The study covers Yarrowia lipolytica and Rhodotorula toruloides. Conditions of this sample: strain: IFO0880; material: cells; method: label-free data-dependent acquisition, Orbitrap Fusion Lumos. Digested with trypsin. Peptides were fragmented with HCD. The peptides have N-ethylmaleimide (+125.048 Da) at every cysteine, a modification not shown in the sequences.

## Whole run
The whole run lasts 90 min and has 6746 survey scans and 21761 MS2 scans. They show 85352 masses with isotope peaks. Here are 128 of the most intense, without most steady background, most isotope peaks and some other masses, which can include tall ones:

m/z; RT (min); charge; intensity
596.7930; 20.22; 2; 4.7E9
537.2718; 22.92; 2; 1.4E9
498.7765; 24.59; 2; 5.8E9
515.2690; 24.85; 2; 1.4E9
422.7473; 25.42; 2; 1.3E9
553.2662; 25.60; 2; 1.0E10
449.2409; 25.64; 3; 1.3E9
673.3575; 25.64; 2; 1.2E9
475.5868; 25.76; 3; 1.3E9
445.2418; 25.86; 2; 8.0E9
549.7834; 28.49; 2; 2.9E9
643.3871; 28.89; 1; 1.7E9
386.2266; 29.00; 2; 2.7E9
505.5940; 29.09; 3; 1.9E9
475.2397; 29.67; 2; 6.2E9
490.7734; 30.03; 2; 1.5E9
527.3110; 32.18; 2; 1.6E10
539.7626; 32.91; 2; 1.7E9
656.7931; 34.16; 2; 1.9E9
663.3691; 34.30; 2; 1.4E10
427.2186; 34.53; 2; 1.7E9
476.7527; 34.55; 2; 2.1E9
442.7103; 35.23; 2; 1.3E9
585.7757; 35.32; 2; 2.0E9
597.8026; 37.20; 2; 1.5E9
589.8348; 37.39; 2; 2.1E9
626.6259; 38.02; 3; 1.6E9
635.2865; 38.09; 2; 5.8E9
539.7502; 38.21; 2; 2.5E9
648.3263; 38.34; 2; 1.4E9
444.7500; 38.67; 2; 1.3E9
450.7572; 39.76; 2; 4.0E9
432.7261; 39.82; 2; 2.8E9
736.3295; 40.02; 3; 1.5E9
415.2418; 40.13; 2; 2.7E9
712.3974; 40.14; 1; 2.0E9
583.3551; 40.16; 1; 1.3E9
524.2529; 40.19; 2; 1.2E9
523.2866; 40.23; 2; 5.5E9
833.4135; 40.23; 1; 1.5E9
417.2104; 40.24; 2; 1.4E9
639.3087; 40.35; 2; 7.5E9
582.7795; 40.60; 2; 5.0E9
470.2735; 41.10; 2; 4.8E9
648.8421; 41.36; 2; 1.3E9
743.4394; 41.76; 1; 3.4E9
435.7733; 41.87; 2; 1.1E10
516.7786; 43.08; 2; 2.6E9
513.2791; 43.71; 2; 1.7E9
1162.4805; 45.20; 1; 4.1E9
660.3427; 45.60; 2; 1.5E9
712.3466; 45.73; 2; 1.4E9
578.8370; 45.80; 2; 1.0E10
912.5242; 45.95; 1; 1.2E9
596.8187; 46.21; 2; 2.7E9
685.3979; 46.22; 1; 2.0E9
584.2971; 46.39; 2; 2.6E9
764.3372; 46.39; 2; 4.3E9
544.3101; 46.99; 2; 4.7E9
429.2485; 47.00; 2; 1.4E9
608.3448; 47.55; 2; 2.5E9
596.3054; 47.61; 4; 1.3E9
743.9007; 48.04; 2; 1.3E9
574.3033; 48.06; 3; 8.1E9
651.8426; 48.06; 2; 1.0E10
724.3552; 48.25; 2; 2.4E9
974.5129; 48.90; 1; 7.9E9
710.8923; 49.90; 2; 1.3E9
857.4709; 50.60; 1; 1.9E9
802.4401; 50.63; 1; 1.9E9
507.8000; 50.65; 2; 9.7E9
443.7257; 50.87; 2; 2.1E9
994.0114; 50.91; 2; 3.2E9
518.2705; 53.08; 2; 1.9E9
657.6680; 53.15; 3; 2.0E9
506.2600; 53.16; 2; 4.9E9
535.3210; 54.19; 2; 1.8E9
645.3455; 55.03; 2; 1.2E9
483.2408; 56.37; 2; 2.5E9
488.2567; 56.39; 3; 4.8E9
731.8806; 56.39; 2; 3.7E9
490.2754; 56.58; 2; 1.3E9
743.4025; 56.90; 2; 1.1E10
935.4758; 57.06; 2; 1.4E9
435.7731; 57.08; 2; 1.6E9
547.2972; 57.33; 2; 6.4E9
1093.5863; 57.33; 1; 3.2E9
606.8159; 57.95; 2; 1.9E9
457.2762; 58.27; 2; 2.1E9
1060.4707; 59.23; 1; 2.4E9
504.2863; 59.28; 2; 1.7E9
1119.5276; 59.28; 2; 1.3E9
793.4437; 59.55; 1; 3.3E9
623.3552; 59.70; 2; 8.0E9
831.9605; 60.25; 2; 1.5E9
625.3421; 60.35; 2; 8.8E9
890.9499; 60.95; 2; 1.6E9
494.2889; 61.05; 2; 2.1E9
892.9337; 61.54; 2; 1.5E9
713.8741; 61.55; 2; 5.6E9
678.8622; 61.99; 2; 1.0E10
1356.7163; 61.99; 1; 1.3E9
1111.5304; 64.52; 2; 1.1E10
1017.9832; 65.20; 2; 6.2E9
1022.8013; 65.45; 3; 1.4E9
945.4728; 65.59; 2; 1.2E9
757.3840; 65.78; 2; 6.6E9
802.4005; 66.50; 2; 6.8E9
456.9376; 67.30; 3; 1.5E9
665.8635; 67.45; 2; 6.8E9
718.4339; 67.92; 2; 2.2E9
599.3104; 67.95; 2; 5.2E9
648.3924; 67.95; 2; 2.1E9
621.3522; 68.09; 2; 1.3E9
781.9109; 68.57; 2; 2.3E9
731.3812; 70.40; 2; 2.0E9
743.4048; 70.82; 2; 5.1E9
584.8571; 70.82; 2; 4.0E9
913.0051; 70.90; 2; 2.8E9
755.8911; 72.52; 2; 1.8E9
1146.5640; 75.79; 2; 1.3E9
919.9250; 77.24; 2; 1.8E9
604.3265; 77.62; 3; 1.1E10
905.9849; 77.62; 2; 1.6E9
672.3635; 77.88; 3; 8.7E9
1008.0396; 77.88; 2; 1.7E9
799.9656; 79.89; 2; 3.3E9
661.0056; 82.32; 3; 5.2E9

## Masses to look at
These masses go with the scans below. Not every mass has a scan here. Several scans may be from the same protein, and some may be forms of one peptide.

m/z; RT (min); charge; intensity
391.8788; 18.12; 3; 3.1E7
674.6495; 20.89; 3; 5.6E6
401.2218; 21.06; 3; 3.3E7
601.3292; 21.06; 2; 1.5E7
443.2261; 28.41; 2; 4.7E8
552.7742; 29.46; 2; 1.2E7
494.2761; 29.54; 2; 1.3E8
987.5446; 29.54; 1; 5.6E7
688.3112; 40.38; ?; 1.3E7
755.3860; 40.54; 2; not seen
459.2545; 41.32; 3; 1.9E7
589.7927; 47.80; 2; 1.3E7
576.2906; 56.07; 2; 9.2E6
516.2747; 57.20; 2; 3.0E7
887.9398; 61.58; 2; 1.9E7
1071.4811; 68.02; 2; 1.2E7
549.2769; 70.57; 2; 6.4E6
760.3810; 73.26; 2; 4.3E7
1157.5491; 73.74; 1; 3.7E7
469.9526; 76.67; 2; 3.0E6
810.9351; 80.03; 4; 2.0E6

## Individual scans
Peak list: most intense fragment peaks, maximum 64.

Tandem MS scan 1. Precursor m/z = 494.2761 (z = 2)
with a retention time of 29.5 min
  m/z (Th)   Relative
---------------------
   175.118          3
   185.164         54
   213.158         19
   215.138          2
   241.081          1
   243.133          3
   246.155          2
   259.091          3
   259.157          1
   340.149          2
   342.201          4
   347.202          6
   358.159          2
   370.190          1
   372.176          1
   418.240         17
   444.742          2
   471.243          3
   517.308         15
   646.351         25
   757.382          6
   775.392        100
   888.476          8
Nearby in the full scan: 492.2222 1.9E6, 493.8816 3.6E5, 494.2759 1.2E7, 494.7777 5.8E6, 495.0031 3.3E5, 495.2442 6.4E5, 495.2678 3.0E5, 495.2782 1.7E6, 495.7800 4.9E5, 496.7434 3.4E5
Proposed sequence: VIEEVATAR (confidence 0.99)
Fragment matches: y1+ (175.12), a2+ (185.16), b2+ (213.16), int IE-CO (215.14), int EE-H2O (241.08), int IE (243.13), y2+ (246.16), int EE (259.09), y5++ (259.16), int EEV-H2O (340.15), b3+ (342.20), y3+ (347.20), int EEV (358.16), int IEE (372.18), y4+ (418.24), y8++ (444.74), b4+ (471.24), y5+ (517.31), y6+ (646.35), y7-H2O+ (757.38), y7+ (775.39), y8+ (888.48)

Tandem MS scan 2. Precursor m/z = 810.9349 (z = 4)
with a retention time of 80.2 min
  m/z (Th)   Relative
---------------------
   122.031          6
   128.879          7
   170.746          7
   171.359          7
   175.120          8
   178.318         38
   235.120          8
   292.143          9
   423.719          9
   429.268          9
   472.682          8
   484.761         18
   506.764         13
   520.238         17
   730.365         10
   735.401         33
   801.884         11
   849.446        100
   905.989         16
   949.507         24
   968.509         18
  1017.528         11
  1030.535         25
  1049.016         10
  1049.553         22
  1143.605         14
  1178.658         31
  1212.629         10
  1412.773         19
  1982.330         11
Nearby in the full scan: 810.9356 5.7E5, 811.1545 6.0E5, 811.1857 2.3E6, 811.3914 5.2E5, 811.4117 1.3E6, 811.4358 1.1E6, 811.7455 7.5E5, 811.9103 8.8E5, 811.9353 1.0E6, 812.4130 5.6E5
Proposed sequence: RIYPGVDATGISLSIPMPGHPIPPTAQDAIR (confidence 0.90)
Fragment matches: y1+ (175.12), int HP (235.12), int PGH (292.14), y9++ (484.76), b10-H2O++ (506.76), int PMPGH (520.24), y14++ (735.40), y16++ (849.45), y17++ (905.99), y18++ (949.51), y9+ (968.51), b10+ (1030.54), y20++ (1049.55), b11+ (1143.61), y11+ (1178.66), b12-H2O+ (1212.63), b14-H2O+ (1412.77)

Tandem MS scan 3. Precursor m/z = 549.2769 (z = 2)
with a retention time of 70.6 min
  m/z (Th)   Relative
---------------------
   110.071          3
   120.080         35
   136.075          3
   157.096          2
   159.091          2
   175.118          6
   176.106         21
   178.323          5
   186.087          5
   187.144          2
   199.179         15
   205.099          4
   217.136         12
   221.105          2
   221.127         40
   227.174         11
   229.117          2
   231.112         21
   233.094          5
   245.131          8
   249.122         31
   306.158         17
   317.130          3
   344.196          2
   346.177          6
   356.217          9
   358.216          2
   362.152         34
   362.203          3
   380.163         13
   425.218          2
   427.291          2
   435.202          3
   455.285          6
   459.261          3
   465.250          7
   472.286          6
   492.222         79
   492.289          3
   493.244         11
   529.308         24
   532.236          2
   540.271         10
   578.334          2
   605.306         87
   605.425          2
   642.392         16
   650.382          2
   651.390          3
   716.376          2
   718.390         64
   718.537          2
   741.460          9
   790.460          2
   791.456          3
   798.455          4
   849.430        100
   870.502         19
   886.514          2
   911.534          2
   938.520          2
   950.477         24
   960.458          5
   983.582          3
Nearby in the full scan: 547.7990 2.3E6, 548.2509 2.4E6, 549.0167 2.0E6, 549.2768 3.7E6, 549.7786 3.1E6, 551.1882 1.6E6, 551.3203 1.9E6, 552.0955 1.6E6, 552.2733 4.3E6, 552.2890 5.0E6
Proposed sequence: FTMLLGEMR (confidence 0.99)
Fragment matches: imm F (120.08), y1+ (175.12), int LL-CO (199.18), int TM-CO (205.10), int ML-CO (217.14), a2+ (221.13), int LL (227.17), b2-H2O+ (231.11), int TM (233.09), int ML (245.13), b2+ (249.12), y2+ (306.16), int TML (346.18), int MLL (358.22), b3-H2O+ (362.15), b3+ (380.16), y7++ (425.22), y3+ (435.20), int TMLL (459.26), a4+ (465.25), y4+ (492.22), b4+ (493.24), p-H2O++ (540.27), y5+ (605.31), y6+ (718.39), y7+ (849.43), y8+ (950.48)

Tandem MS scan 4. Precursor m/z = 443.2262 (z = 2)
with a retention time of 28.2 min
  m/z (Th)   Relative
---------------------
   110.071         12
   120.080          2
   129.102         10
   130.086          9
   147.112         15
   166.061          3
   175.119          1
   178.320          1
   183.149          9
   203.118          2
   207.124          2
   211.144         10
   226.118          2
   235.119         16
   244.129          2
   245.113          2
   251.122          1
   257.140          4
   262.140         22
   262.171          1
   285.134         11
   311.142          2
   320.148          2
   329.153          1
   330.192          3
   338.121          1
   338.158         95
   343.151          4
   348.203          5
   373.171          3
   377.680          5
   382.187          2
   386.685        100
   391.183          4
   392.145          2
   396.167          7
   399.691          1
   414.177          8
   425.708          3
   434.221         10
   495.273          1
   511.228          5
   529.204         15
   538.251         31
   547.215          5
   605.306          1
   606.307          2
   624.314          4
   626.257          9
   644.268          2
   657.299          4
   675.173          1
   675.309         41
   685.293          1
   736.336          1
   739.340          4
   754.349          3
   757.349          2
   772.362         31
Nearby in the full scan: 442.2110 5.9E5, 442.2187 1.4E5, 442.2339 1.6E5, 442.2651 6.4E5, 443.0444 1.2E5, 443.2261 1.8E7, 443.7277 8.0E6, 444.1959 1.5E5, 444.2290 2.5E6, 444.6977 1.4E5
Proposed sequence: LPHFEDK (confidence 0.99)
Fragment matches: imm H (110.07), imm F (120.08), y1-H2O+ (129.10), y1-NH3+ (130.09), y1+ (147.11), a2+ (183.15), int PH-CO (207.12), b2+ (211.14), int PH (235.12), y2-H2O+ (244.13), y2-NH3+ (245.11), int HF-CO (257.14), y2+ (262.14), int HF (285.13), y5-H2O++ (329.15), b3-H2O+ (330.19), y5++ (338.16), b3+ (348.20), y3-H2O+ (373.17), y6-H2O++ (377.68), int PHF (382.19), y6++ (386.69), y3+ (391.18), int FED (392.15), int HFE-H2O (396.17), int HFE (414.18), p-H2O++ (434.22), b4+ (495.27), int PHFE (511.23), int HFED (529.20), y4+ (538.25), b5-H2O+ (606.31), b5+ (624.31), int PHFED (626.26), y5-H2O+ (657.30), y5+ (675.31), b6+ (739.34), y6-H2O+ (754.35), y6+ (772.36)

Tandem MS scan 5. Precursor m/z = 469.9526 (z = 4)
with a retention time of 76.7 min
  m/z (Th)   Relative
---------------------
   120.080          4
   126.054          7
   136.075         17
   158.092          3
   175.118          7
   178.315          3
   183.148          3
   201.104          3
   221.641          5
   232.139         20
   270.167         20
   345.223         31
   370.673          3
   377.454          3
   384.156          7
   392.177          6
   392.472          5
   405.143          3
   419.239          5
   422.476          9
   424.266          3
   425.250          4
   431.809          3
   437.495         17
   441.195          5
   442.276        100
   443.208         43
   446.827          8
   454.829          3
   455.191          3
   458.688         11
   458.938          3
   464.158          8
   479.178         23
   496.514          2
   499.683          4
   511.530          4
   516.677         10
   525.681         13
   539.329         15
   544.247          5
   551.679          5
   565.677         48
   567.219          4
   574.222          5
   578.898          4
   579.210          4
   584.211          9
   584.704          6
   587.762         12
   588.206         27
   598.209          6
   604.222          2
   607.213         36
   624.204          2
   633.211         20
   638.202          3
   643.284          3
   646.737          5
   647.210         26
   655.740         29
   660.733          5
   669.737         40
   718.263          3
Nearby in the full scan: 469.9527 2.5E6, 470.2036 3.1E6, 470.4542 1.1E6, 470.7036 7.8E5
Proposed sequence: no confident match

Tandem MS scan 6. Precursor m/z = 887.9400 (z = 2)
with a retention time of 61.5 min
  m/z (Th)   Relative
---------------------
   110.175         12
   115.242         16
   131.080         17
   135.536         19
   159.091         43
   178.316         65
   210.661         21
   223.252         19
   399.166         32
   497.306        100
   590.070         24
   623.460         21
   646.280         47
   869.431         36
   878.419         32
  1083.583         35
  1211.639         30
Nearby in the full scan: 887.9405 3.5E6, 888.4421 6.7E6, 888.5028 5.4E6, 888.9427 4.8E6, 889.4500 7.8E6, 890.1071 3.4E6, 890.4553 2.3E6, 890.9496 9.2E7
Proposed sequence: ETWFGAGQSSNLPPGVK (confidence 0.60); else something unlisted (confidence 0.40)
Fragment matches: imm W (159.09), b3-H2O+ (399.17), y5+ (497.31), y11+ (1083.58), y13+ (1211.64)

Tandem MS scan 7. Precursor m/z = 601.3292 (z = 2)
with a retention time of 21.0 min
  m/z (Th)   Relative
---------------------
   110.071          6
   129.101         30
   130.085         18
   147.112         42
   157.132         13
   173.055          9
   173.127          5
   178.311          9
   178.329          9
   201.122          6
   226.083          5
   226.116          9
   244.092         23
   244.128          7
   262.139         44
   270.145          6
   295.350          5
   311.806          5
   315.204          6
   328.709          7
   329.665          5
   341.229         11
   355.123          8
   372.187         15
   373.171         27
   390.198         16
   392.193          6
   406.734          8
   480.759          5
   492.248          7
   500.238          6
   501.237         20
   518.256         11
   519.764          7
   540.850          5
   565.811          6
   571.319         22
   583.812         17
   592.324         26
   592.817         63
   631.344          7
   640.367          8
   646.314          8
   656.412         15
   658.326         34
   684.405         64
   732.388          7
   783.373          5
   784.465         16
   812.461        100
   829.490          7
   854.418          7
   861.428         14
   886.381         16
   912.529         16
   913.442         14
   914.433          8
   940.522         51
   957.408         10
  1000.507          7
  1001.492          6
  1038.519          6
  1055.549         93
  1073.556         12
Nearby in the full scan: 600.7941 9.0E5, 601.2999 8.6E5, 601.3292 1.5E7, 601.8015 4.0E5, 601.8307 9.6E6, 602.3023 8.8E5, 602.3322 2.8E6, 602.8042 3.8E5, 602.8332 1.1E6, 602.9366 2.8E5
Proposed sequence: ALRETLQQDK (confidence 0.99)
Fragment matches: y1-H2O+ (129.10), y1-NH3+ (130.09), y1+ (147.11), a2+ (157.13), int QD (244.09), y2-H2O+ (244.13), y2+ (262.14), b3+ (341.23), y3-H2O+ (372.19), y3-NH3+ (373.17), y3+ (390.20), b7++ (406.73), y4+ (518.26), b9-NH3++ (519.76), y9++ (565.81), b5+ (571.32), p-H2O++ (592.32), p-NH3++ (592.82), y5+ (631.34), a6+ (656.41), b6+ (684.41), y6+ (732.39), a7+ (784.47), b7+ (812.46), y7+ (861.43), a8+ (912.53), b8+ (940.52), y8-NH3+ (1000.51), b9-NH3+ (1038.52), b9+ (1055.55)

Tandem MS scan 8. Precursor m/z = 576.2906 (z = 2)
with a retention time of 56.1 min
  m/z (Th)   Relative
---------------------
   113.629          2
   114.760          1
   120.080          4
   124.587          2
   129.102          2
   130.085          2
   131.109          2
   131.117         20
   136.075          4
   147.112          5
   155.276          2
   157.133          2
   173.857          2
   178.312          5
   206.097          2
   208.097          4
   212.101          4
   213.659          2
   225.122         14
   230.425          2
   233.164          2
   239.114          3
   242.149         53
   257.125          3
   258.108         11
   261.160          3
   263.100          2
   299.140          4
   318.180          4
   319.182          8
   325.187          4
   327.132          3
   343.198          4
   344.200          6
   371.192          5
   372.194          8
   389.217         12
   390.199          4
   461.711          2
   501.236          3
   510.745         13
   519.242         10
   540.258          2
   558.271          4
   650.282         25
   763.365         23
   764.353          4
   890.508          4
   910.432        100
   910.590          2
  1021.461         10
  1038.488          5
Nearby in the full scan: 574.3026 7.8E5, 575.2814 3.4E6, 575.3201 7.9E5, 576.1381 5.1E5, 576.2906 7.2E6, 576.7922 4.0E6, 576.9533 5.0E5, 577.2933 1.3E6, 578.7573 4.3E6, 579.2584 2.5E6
Proposed sequence: LQFLMENEK (confidence 0.99)
Fragment matches: imm F (120.08), y1-H2O+ (129.10), y1-NH3+ (130.09), y1+ (147.11), b2-NH3+ (225.12), int FL-CO (233.16), b2+ (242.15), int FL (261.16), b3-NH3+ (372.19), b3+ (389.22), y3+ (390.20), y4-H2O+ (501.24), y8-H2O++ (510.75), y4+ (519.24), y5+ (650.28), y6+ (763.37), y7+ (910.43), y8-NH3+ (1021.46), y8+ (1038.49)

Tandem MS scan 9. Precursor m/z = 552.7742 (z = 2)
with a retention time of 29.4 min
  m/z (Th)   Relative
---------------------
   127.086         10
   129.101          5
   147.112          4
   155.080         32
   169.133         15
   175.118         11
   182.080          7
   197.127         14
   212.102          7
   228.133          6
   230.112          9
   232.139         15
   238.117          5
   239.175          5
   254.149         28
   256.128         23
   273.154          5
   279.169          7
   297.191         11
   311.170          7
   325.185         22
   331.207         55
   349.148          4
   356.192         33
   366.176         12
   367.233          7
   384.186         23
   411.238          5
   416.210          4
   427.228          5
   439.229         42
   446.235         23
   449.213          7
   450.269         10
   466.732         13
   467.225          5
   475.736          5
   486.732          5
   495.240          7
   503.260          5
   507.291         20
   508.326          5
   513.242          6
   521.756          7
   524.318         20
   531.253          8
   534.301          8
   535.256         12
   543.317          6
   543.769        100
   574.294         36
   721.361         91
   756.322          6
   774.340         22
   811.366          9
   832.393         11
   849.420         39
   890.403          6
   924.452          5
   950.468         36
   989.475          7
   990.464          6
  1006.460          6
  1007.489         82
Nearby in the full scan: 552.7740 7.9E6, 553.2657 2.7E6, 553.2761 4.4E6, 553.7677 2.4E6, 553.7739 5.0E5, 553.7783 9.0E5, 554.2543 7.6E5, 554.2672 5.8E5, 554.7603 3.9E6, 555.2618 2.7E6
Proposed sequence: PGTQFQDVGR (confidence 0.99)
Fragment matches: a2+ (127.09), b2+ (155.08), y1+ (175.12), int TQ-H2O (212.10), a3+ (228.13), int TQ (230.11), y2+ (232.14), b3-H2O+ (238.12), b3+ (256.13), y3+ (331.21), a4+ (356.19), b4-H2O+ (366.18), b4+ (384.19), y7-H2O++ (416.21), y4+ (446.24), y8-H2O++ (466.73), y8-NH3++ (467.23), y8++ (475.74), y9-H2O++ (495.24), a5+ (503.26), b5-H2O+ (513.24), b5+ (531.25), p-H2O++ (543.77), y5+ (574.29), y6+ (721.36), b7-H2O+ (756.32), b7+ (774.34), y7-NH3+ (832.39), y7+ (849.42), y8+ (950.47), y9-H2O+ (989.48), y9-NH3+ (990.46), y9+ (1007.49)

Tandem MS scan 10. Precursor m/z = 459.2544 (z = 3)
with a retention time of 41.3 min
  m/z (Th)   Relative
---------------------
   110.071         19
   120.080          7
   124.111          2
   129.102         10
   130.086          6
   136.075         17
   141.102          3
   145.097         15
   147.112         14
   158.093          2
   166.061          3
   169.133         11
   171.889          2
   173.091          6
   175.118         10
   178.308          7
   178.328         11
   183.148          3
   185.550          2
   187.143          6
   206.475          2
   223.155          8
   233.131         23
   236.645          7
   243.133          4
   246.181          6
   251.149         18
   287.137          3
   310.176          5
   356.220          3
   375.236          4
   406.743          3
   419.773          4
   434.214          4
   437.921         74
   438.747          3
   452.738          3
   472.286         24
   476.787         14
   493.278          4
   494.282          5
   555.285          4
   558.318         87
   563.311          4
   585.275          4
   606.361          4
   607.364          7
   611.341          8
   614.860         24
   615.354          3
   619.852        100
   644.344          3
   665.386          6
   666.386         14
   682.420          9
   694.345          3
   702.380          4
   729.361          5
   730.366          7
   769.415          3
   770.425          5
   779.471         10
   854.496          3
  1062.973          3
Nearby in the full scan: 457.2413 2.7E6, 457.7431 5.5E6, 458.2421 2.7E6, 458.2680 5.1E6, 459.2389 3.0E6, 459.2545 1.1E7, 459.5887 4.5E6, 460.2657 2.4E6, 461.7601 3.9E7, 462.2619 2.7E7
Proposed sequence: M(ox)LYNRPLPISR (confidence 0.99)
Fragment matches: imm Y (136.08), y1-NH3+ (158.09), y1+ (175.12), a2+ (233.13), y4++ (236.65), y3+ (375.24), int YNR (434.21), p-CH4SO+++ (437.92), b7++ (452.74), y4+ (472.29), y8++ (476.79), y9++ (558.32), y10++ (614.86), y6-NH3+ (665.39), y6+ (682.42)

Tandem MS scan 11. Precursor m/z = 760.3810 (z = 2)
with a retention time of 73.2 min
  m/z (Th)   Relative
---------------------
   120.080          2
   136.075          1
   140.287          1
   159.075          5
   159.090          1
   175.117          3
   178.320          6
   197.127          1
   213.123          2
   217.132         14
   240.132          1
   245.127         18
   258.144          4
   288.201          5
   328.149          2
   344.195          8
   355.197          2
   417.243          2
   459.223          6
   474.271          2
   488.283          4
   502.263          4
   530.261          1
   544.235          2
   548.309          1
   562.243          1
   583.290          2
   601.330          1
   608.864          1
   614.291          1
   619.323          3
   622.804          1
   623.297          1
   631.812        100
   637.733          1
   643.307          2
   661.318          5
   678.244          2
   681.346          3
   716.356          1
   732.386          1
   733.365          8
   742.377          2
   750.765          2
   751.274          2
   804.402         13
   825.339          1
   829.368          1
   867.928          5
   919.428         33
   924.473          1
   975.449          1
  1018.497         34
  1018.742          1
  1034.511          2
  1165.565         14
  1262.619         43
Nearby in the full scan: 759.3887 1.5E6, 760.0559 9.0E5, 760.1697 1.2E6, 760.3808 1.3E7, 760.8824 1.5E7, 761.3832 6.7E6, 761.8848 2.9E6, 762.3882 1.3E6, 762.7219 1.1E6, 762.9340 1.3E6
Proposed sequence: TGVPFVDANMAELR (confidence 0.99)
Fragment matches: imm F (120.08), b2+ (159.08), y1+ (175.12), int VP (197.13), int PF-CO (217.13), b3-H2O+ (240.13), int PF (245.13), b3+ (258.14), y2+ (288.20), int VPF (344.20), b4+ (355.20), y3+ (417.24), int PFVD (459.22), a5+ (474.27), y4+ (488.28), b5+ (502.26), int PFVDA (530.26), y10++ (583.29), b6+ (601.33), y5+ (619.32), y11-H2O++ (622.80), y11-NH3++ (623.30), y11++ (631.81), y12++ (681.35), b7+ (716.36), y6+ (733.37), y7+ (804.40), y8+ (919.43), y9+ (1018.50), y10+ (1165.57), y11+ (1262.62)

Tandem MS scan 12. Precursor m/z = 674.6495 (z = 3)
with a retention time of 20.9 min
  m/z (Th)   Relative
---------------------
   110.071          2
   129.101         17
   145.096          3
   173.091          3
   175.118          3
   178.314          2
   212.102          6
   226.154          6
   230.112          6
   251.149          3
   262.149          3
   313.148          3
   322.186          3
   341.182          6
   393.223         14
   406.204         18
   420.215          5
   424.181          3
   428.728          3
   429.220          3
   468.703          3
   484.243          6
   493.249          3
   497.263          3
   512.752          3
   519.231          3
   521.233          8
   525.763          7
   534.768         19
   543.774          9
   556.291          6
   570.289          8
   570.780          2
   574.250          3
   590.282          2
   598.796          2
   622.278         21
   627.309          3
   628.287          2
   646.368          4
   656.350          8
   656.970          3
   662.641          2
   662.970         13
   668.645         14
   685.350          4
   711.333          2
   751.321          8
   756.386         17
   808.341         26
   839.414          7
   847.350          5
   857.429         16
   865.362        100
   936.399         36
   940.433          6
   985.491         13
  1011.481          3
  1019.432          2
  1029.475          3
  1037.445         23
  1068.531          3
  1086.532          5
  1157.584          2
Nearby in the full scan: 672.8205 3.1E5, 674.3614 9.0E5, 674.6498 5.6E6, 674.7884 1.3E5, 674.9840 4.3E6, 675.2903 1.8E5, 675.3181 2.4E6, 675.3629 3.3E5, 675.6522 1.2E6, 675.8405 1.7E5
Proposed sequence: KPN(deam)GVSTATQTAGGETDGSSR (confidence 0.98)
Fragment matches: int TA-CO (145.10), int TA (173.09), y1+ (175.12), int TQ-H2O (212.10), b2+ (226.15), int TQ (230.11), y2+ (262.15), b3+ (341.18), y4+ (406.20), b9-H2O++ (420.22), y9-H2O++ (424.18), b9++ (429.22), y10++ (468.70), b10-H2O++ (484.24), b10++ (493.25), y11++ (519.23), y5+ (521.23), b11-H2O++ (534.77), b11++ (543.77), b12-H2O++ (570.29), b12-NH3++ (570.78), y12-H2O++ (574.25), b13-H2O++ (598.80), y6+ (622.28), b14-H2O++ (627.31), p-H2O+++ (668.65), b7+ (685.35), y7+ (751.32), b8+ (756.39), y8+ (808.34), b9-H2O+ (839.41), y9-H2O+ (847.35), b9+ (857.43), y9+ (865.36), y10+ (936.40), b10+ (985.49), y11-H2O+ (1019.43), y11+ (1037.45), b11-H2O+ (1068.53), b11+ (1086.53), b12+ (1157.58)

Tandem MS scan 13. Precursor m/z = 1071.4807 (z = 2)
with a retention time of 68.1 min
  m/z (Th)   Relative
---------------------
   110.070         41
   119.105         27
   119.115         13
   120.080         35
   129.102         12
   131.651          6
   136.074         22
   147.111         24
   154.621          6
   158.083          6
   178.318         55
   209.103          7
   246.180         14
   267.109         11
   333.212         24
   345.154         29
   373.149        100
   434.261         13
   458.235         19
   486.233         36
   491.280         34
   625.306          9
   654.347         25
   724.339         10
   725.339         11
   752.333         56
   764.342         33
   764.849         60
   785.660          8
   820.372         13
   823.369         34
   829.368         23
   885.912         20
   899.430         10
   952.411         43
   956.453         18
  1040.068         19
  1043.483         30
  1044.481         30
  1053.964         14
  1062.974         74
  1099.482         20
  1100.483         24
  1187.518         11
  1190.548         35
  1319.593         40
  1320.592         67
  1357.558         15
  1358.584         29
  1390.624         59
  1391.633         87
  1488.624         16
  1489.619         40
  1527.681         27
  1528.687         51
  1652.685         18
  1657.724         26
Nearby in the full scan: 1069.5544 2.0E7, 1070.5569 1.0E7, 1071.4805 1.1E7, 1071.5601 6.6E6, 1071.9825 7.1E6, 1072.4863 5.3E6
Proposed sequence: AD(-h2o)GFIEHAEFSGNMYGTSVK (confidence 0.85); else something unlisted (confidence 0.15)
Fragment matches: imm H (110.07), imm F (120.08), y1-H2O+ (129.10), imm Y (136.07), y1+ (147.11), int HA (209.10), y2+ (246.18), int EH (267.11), y3+ (333.21), a4+ (345.15), b4+ (373.15), y4+ (434.26), a5+ (458.24), b5+ (486.23), y5+ (491.28), y6+ (654.35), a7+ (724.34), b7+ (752.33), y14++ (764.34), y14++ M+1 (764.85), b8+ (823.37), y8+ (899.43), b9+ (952.41), y9+ (956.45), y10+ (1043.48), y10+ M+1 (1044.48), p-NH3++ (1062.97), b10+ (1099.48), b10+ M+1 (1100.48), y11+ (1190.55), y12+ (1319.59), b13+ (1357.56), y13+ (1390.62), y13+ M+1 (1391.63), b14+ (1488.62), y14+ (1527.68)

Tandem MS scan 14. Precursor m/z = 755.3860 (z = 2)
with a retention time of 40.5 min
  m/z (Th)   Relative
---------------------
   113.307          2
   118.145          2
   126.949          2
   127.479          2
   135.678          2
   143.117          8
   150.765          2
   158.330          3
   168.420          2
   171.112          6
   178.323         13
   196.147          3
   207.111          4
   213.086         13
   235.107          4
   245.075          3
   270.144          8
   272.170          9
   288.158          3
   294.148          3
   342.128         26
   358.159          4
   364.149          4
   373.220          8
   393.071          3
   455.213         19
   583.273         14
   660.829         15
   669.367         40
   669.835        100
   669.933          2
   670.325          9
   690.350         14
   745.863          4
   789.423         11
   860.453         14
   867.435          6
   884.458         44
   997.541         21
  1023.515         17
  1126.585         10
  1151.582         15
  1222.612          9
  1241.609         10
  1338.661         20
Proposed sequence: SSIAGAYAVGQTAASR (confidence 0.90)
Fragment matches: b3-H2O+ (270.14), b3+ (288.16), y7+ (690.35), y8+ (789.42), y9+ (860.45), y10+ (1023.52), y12+ (1151.58), y13+ (1222.61)

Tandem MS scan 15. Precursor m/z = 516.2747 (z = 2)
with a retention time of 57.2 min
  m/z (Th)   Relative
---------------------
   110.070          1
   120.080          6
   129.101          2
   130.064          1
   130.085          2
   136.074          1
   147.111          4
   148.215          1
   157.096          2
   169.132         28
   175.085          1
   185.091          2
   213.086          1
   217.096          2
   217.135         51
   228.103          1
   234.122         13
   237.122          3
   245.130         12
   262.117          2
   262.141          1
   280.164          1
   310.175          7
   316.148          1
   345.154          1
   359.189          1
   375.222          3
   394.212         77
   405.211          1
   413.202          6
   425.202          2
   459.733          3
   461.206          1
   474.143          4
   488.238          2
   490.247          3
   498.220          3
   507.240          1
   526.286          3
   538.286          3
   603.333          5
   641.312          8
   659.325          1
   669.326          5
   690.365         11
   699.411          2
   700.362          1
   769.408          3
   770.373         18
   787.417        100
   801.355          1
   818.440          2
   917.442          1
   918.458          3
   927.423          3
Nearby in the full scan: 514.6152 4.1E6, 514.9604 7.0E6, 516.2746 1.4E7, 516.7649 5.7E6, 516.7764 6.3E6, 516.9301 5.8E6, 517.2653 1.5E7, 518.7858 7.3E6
Proposed sequence: IMPSLDLDK (confidence 0.99)
Fragment matches: y1-H2O+ (129.10), y1-NH3+ (130.09), y1+ (147.11), int PS-CO (157.10), int PS (185.09), a2+ (217.14), b2+ (245.13), y2+ (262.14), int SLD (316.15), y3+ (375.22), y7++ (394.21), int PSLD (413.20), y8++ (459.73), y4+ (490.25), int PSLDL (526.29), y5+ (603.33), int PSLDLD (641.31), y6+ (690.37), y7-H2O+ (769.41), y7+ (787.42), y8+ (918.46)

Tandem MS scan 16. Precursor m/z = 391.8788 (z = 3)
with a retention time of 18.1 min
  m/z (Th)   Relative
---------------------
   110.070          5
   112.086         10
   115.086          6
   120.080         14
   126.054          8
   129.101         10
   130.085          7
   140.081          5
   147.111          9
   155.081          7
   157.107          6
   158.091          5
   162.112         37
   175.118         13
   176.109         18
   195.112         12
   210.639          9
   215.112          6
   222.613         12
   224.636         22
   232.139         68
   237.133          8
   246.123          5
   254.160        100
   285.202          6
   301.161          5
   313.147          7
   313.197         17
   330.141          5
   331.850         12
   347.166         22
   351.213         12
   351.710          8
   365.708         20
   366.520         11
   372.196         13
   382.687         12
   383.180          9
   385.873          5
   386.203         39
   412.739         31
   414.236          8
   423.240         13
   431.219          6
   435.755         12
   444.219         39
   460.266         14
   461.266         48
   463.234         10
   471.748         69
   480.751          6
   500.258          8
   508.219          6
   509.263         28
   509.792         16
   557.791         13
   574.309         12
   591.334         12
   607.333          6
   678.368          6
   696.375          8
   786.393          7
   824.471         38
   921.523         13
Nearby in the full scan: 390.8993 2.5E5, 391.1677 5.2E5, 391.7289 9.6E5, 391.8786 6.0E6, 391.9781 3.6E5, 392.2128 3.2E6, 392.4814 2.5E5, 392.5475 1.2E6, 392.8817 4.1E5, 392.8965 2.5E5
Proposed sequence: RGVFNRPN(deam)GR (confidence 0.99)
Fragment matches: imm R-NH3 (112.09), imm F (120.08), y1-H2O+ (157.11), y1-NH3+ (158.09), y1+ (175.12), y2-NH3+ (215.11), y4++ (222.61), y2+ (232.14), int RP (254.16), a3+ (285.20), b3+ (313.20), y3-NH3+ (330.14), y3+ (347.17), b6++ (365.71), p-H2O+++ (385.87), p-NH3+++ (386.20), b7++ (414.24), y7++ (431.22), y4+ (444.22), b4+ (460.27), b8-NH3++ (463.23), b8++ (471.75), y8++ (480.75), b9++ (500.26), y9++ (509.26), b5+ (574.31)

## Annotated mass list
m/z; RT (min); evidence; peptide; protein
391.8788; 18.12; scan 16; RGVFNRPN(deam)GR; Sidoreflexin (A0A061AXB9)
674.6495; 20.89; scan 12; KPN(deam)GVSTATQTAGGETDGSSR; Cryptochrome DASH (A0A0K3CA16)
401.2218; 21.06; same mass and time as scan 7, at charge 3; ALRETLQQDK; BY PROTMAP: gi|472586140|gb|EMS23668.1| 20S proteasome subunit alpha 6 [Rhodosporidium toruloides NP11] gi|647397774|emb|CDR41021.1| RHTO0S05e10924g1_1 [Rhodosporidium toruloides] (A0A0K3CNP1)
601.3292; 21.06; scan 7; ALRETLQQDK; BY PROTMAP: gi|472586140|gb|EMS23668.1| 20S proteasome subunit alpha 6 [Rhodosporidium toruloides NP11] gi|647397774|emb|CDR41021.1| RHTO0S05e10924g1_1 [Rhodosporidium toruloides] (A0A0K3CNP1)
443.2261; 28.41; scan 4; LPHFEDK; Guanylate kinase (A0A0K3CQM3)
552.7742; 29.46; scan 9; PGTQFQDVGR; Methionine aminopeptidase (A0A061BCS9)
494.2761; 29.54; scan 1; VIEEVATAR; Methionine aminopeptidase (A0A061BCS9)
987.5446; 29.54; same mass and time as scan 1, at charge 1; VIEEVATAR; Methionine aminopeptidase (A0A061BCS9)
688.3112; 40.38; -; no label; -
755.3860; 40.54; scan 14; SSIAGAYAVGQTAASR; Sidoreflexin (A0A061AXB9)
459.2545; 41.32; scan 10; M(ox)LYNRPLPISR; BY PROTMAP: gi|472586140|gb|EMS23668.1| 20S proteasome subunit alpha 6 [Rhodosporidium toruloides NP11] gi|647397774|emb|CDR41021.1| RHTO0S05e10924g1_1 [Rhodosporidium toruloides] (A0A0K3CNP1)
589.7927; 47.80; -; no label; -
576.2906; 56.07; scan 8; LQFLMENEK; Mitochondrion protein (A0A2T0A0R2)
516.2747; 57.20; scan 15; IMPSLDLDK; Ubiquitin-like modifier-activating enzyme ATG7 (A0A0K3CW82)
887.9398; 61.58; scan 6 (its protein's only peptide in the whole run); ETWFGAGQSSNLPPGVK (uncertain); Holocytochrome c-type synthase (A0A511KAX1), if the peptide is right (rests on one peptide)
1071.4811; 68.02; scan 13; AD(-h2o)GFIEHAEFSGNMYGTSVK; Guanylate kinase (A0A0K3CQM3)
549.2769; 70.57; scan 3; FTMLLGEMR; Mitochondrion protein (A0A2T0A0R2)
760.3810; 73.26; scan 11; TGVPFVDANMAELR; Cryptochrome DASH (A0A0K3CA16)
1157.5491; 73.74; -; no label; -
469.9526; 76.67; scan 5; no label; -
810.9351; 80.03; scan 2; RIYPGVDATGISLSIPMPGHPIPPTAQDAIR; Ubiquitin-like modifier-activating enzyme ATG7 (A0A0K3CW82)

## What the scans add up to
- Scans 1 and 9: 2 peptides of Methionine aminopeptidase (RHTO0S_15e01772g, A0A061BCS9). These scans cover residues 289-307 of its 423 residues.
- Scans 2 and 15: 2 peptides of Ubiquitin-like modifier-activating enzyme ATG7 (FGENESH: predicted gene_18.118, A0A0K3CW82). These scans cover residues 334-342 and 413-443 of its 691 residues.
- Scans 3 and 8: 2 peptides of Mitochondrion protein (AAT19DRAFT_10429, A0A2T0A0R2). These scans cover residues 59-67 and 298-306 of its 400 residues.
- Scans 4 and 13: 2 peptides of Guanylate kinase (FGENESH: predicted gene_16.160, A0A0K3CQM3). These scans cover residues 71-90 and 201-207 of its 207 residues.
- Scans 7 and 10: 2 peptides of BY PROTMAP: gi|472586140|gb|EMS23668.1| 20S proteasome subunit alpha 6 [Rhodosporidium toruloides NP11] gi|647397774|emb|CDR41021.1| RHTO0S05e10924g1_1 [Rhodosporidium toruloides] (FGENESH: predicted gene_12.313, A0A0K3CNP1). These scans cover residues 97-107 and 194-203 of its 312 residues.
- Scans 11 and 12: 2 peptides of Cryptochrome DASH (FGENESH: predicted gene_2.527, A0A0K3CA16). These scans cover residues 428-441 and 607-627 of its 658 residues.
- Scans 14 and 16: 2 peptides of Sidoreflexin (RHTO0S_04e12992g, A0A061AXB9). These scans cover residues 248-263 and 284-293 of its 348 residues.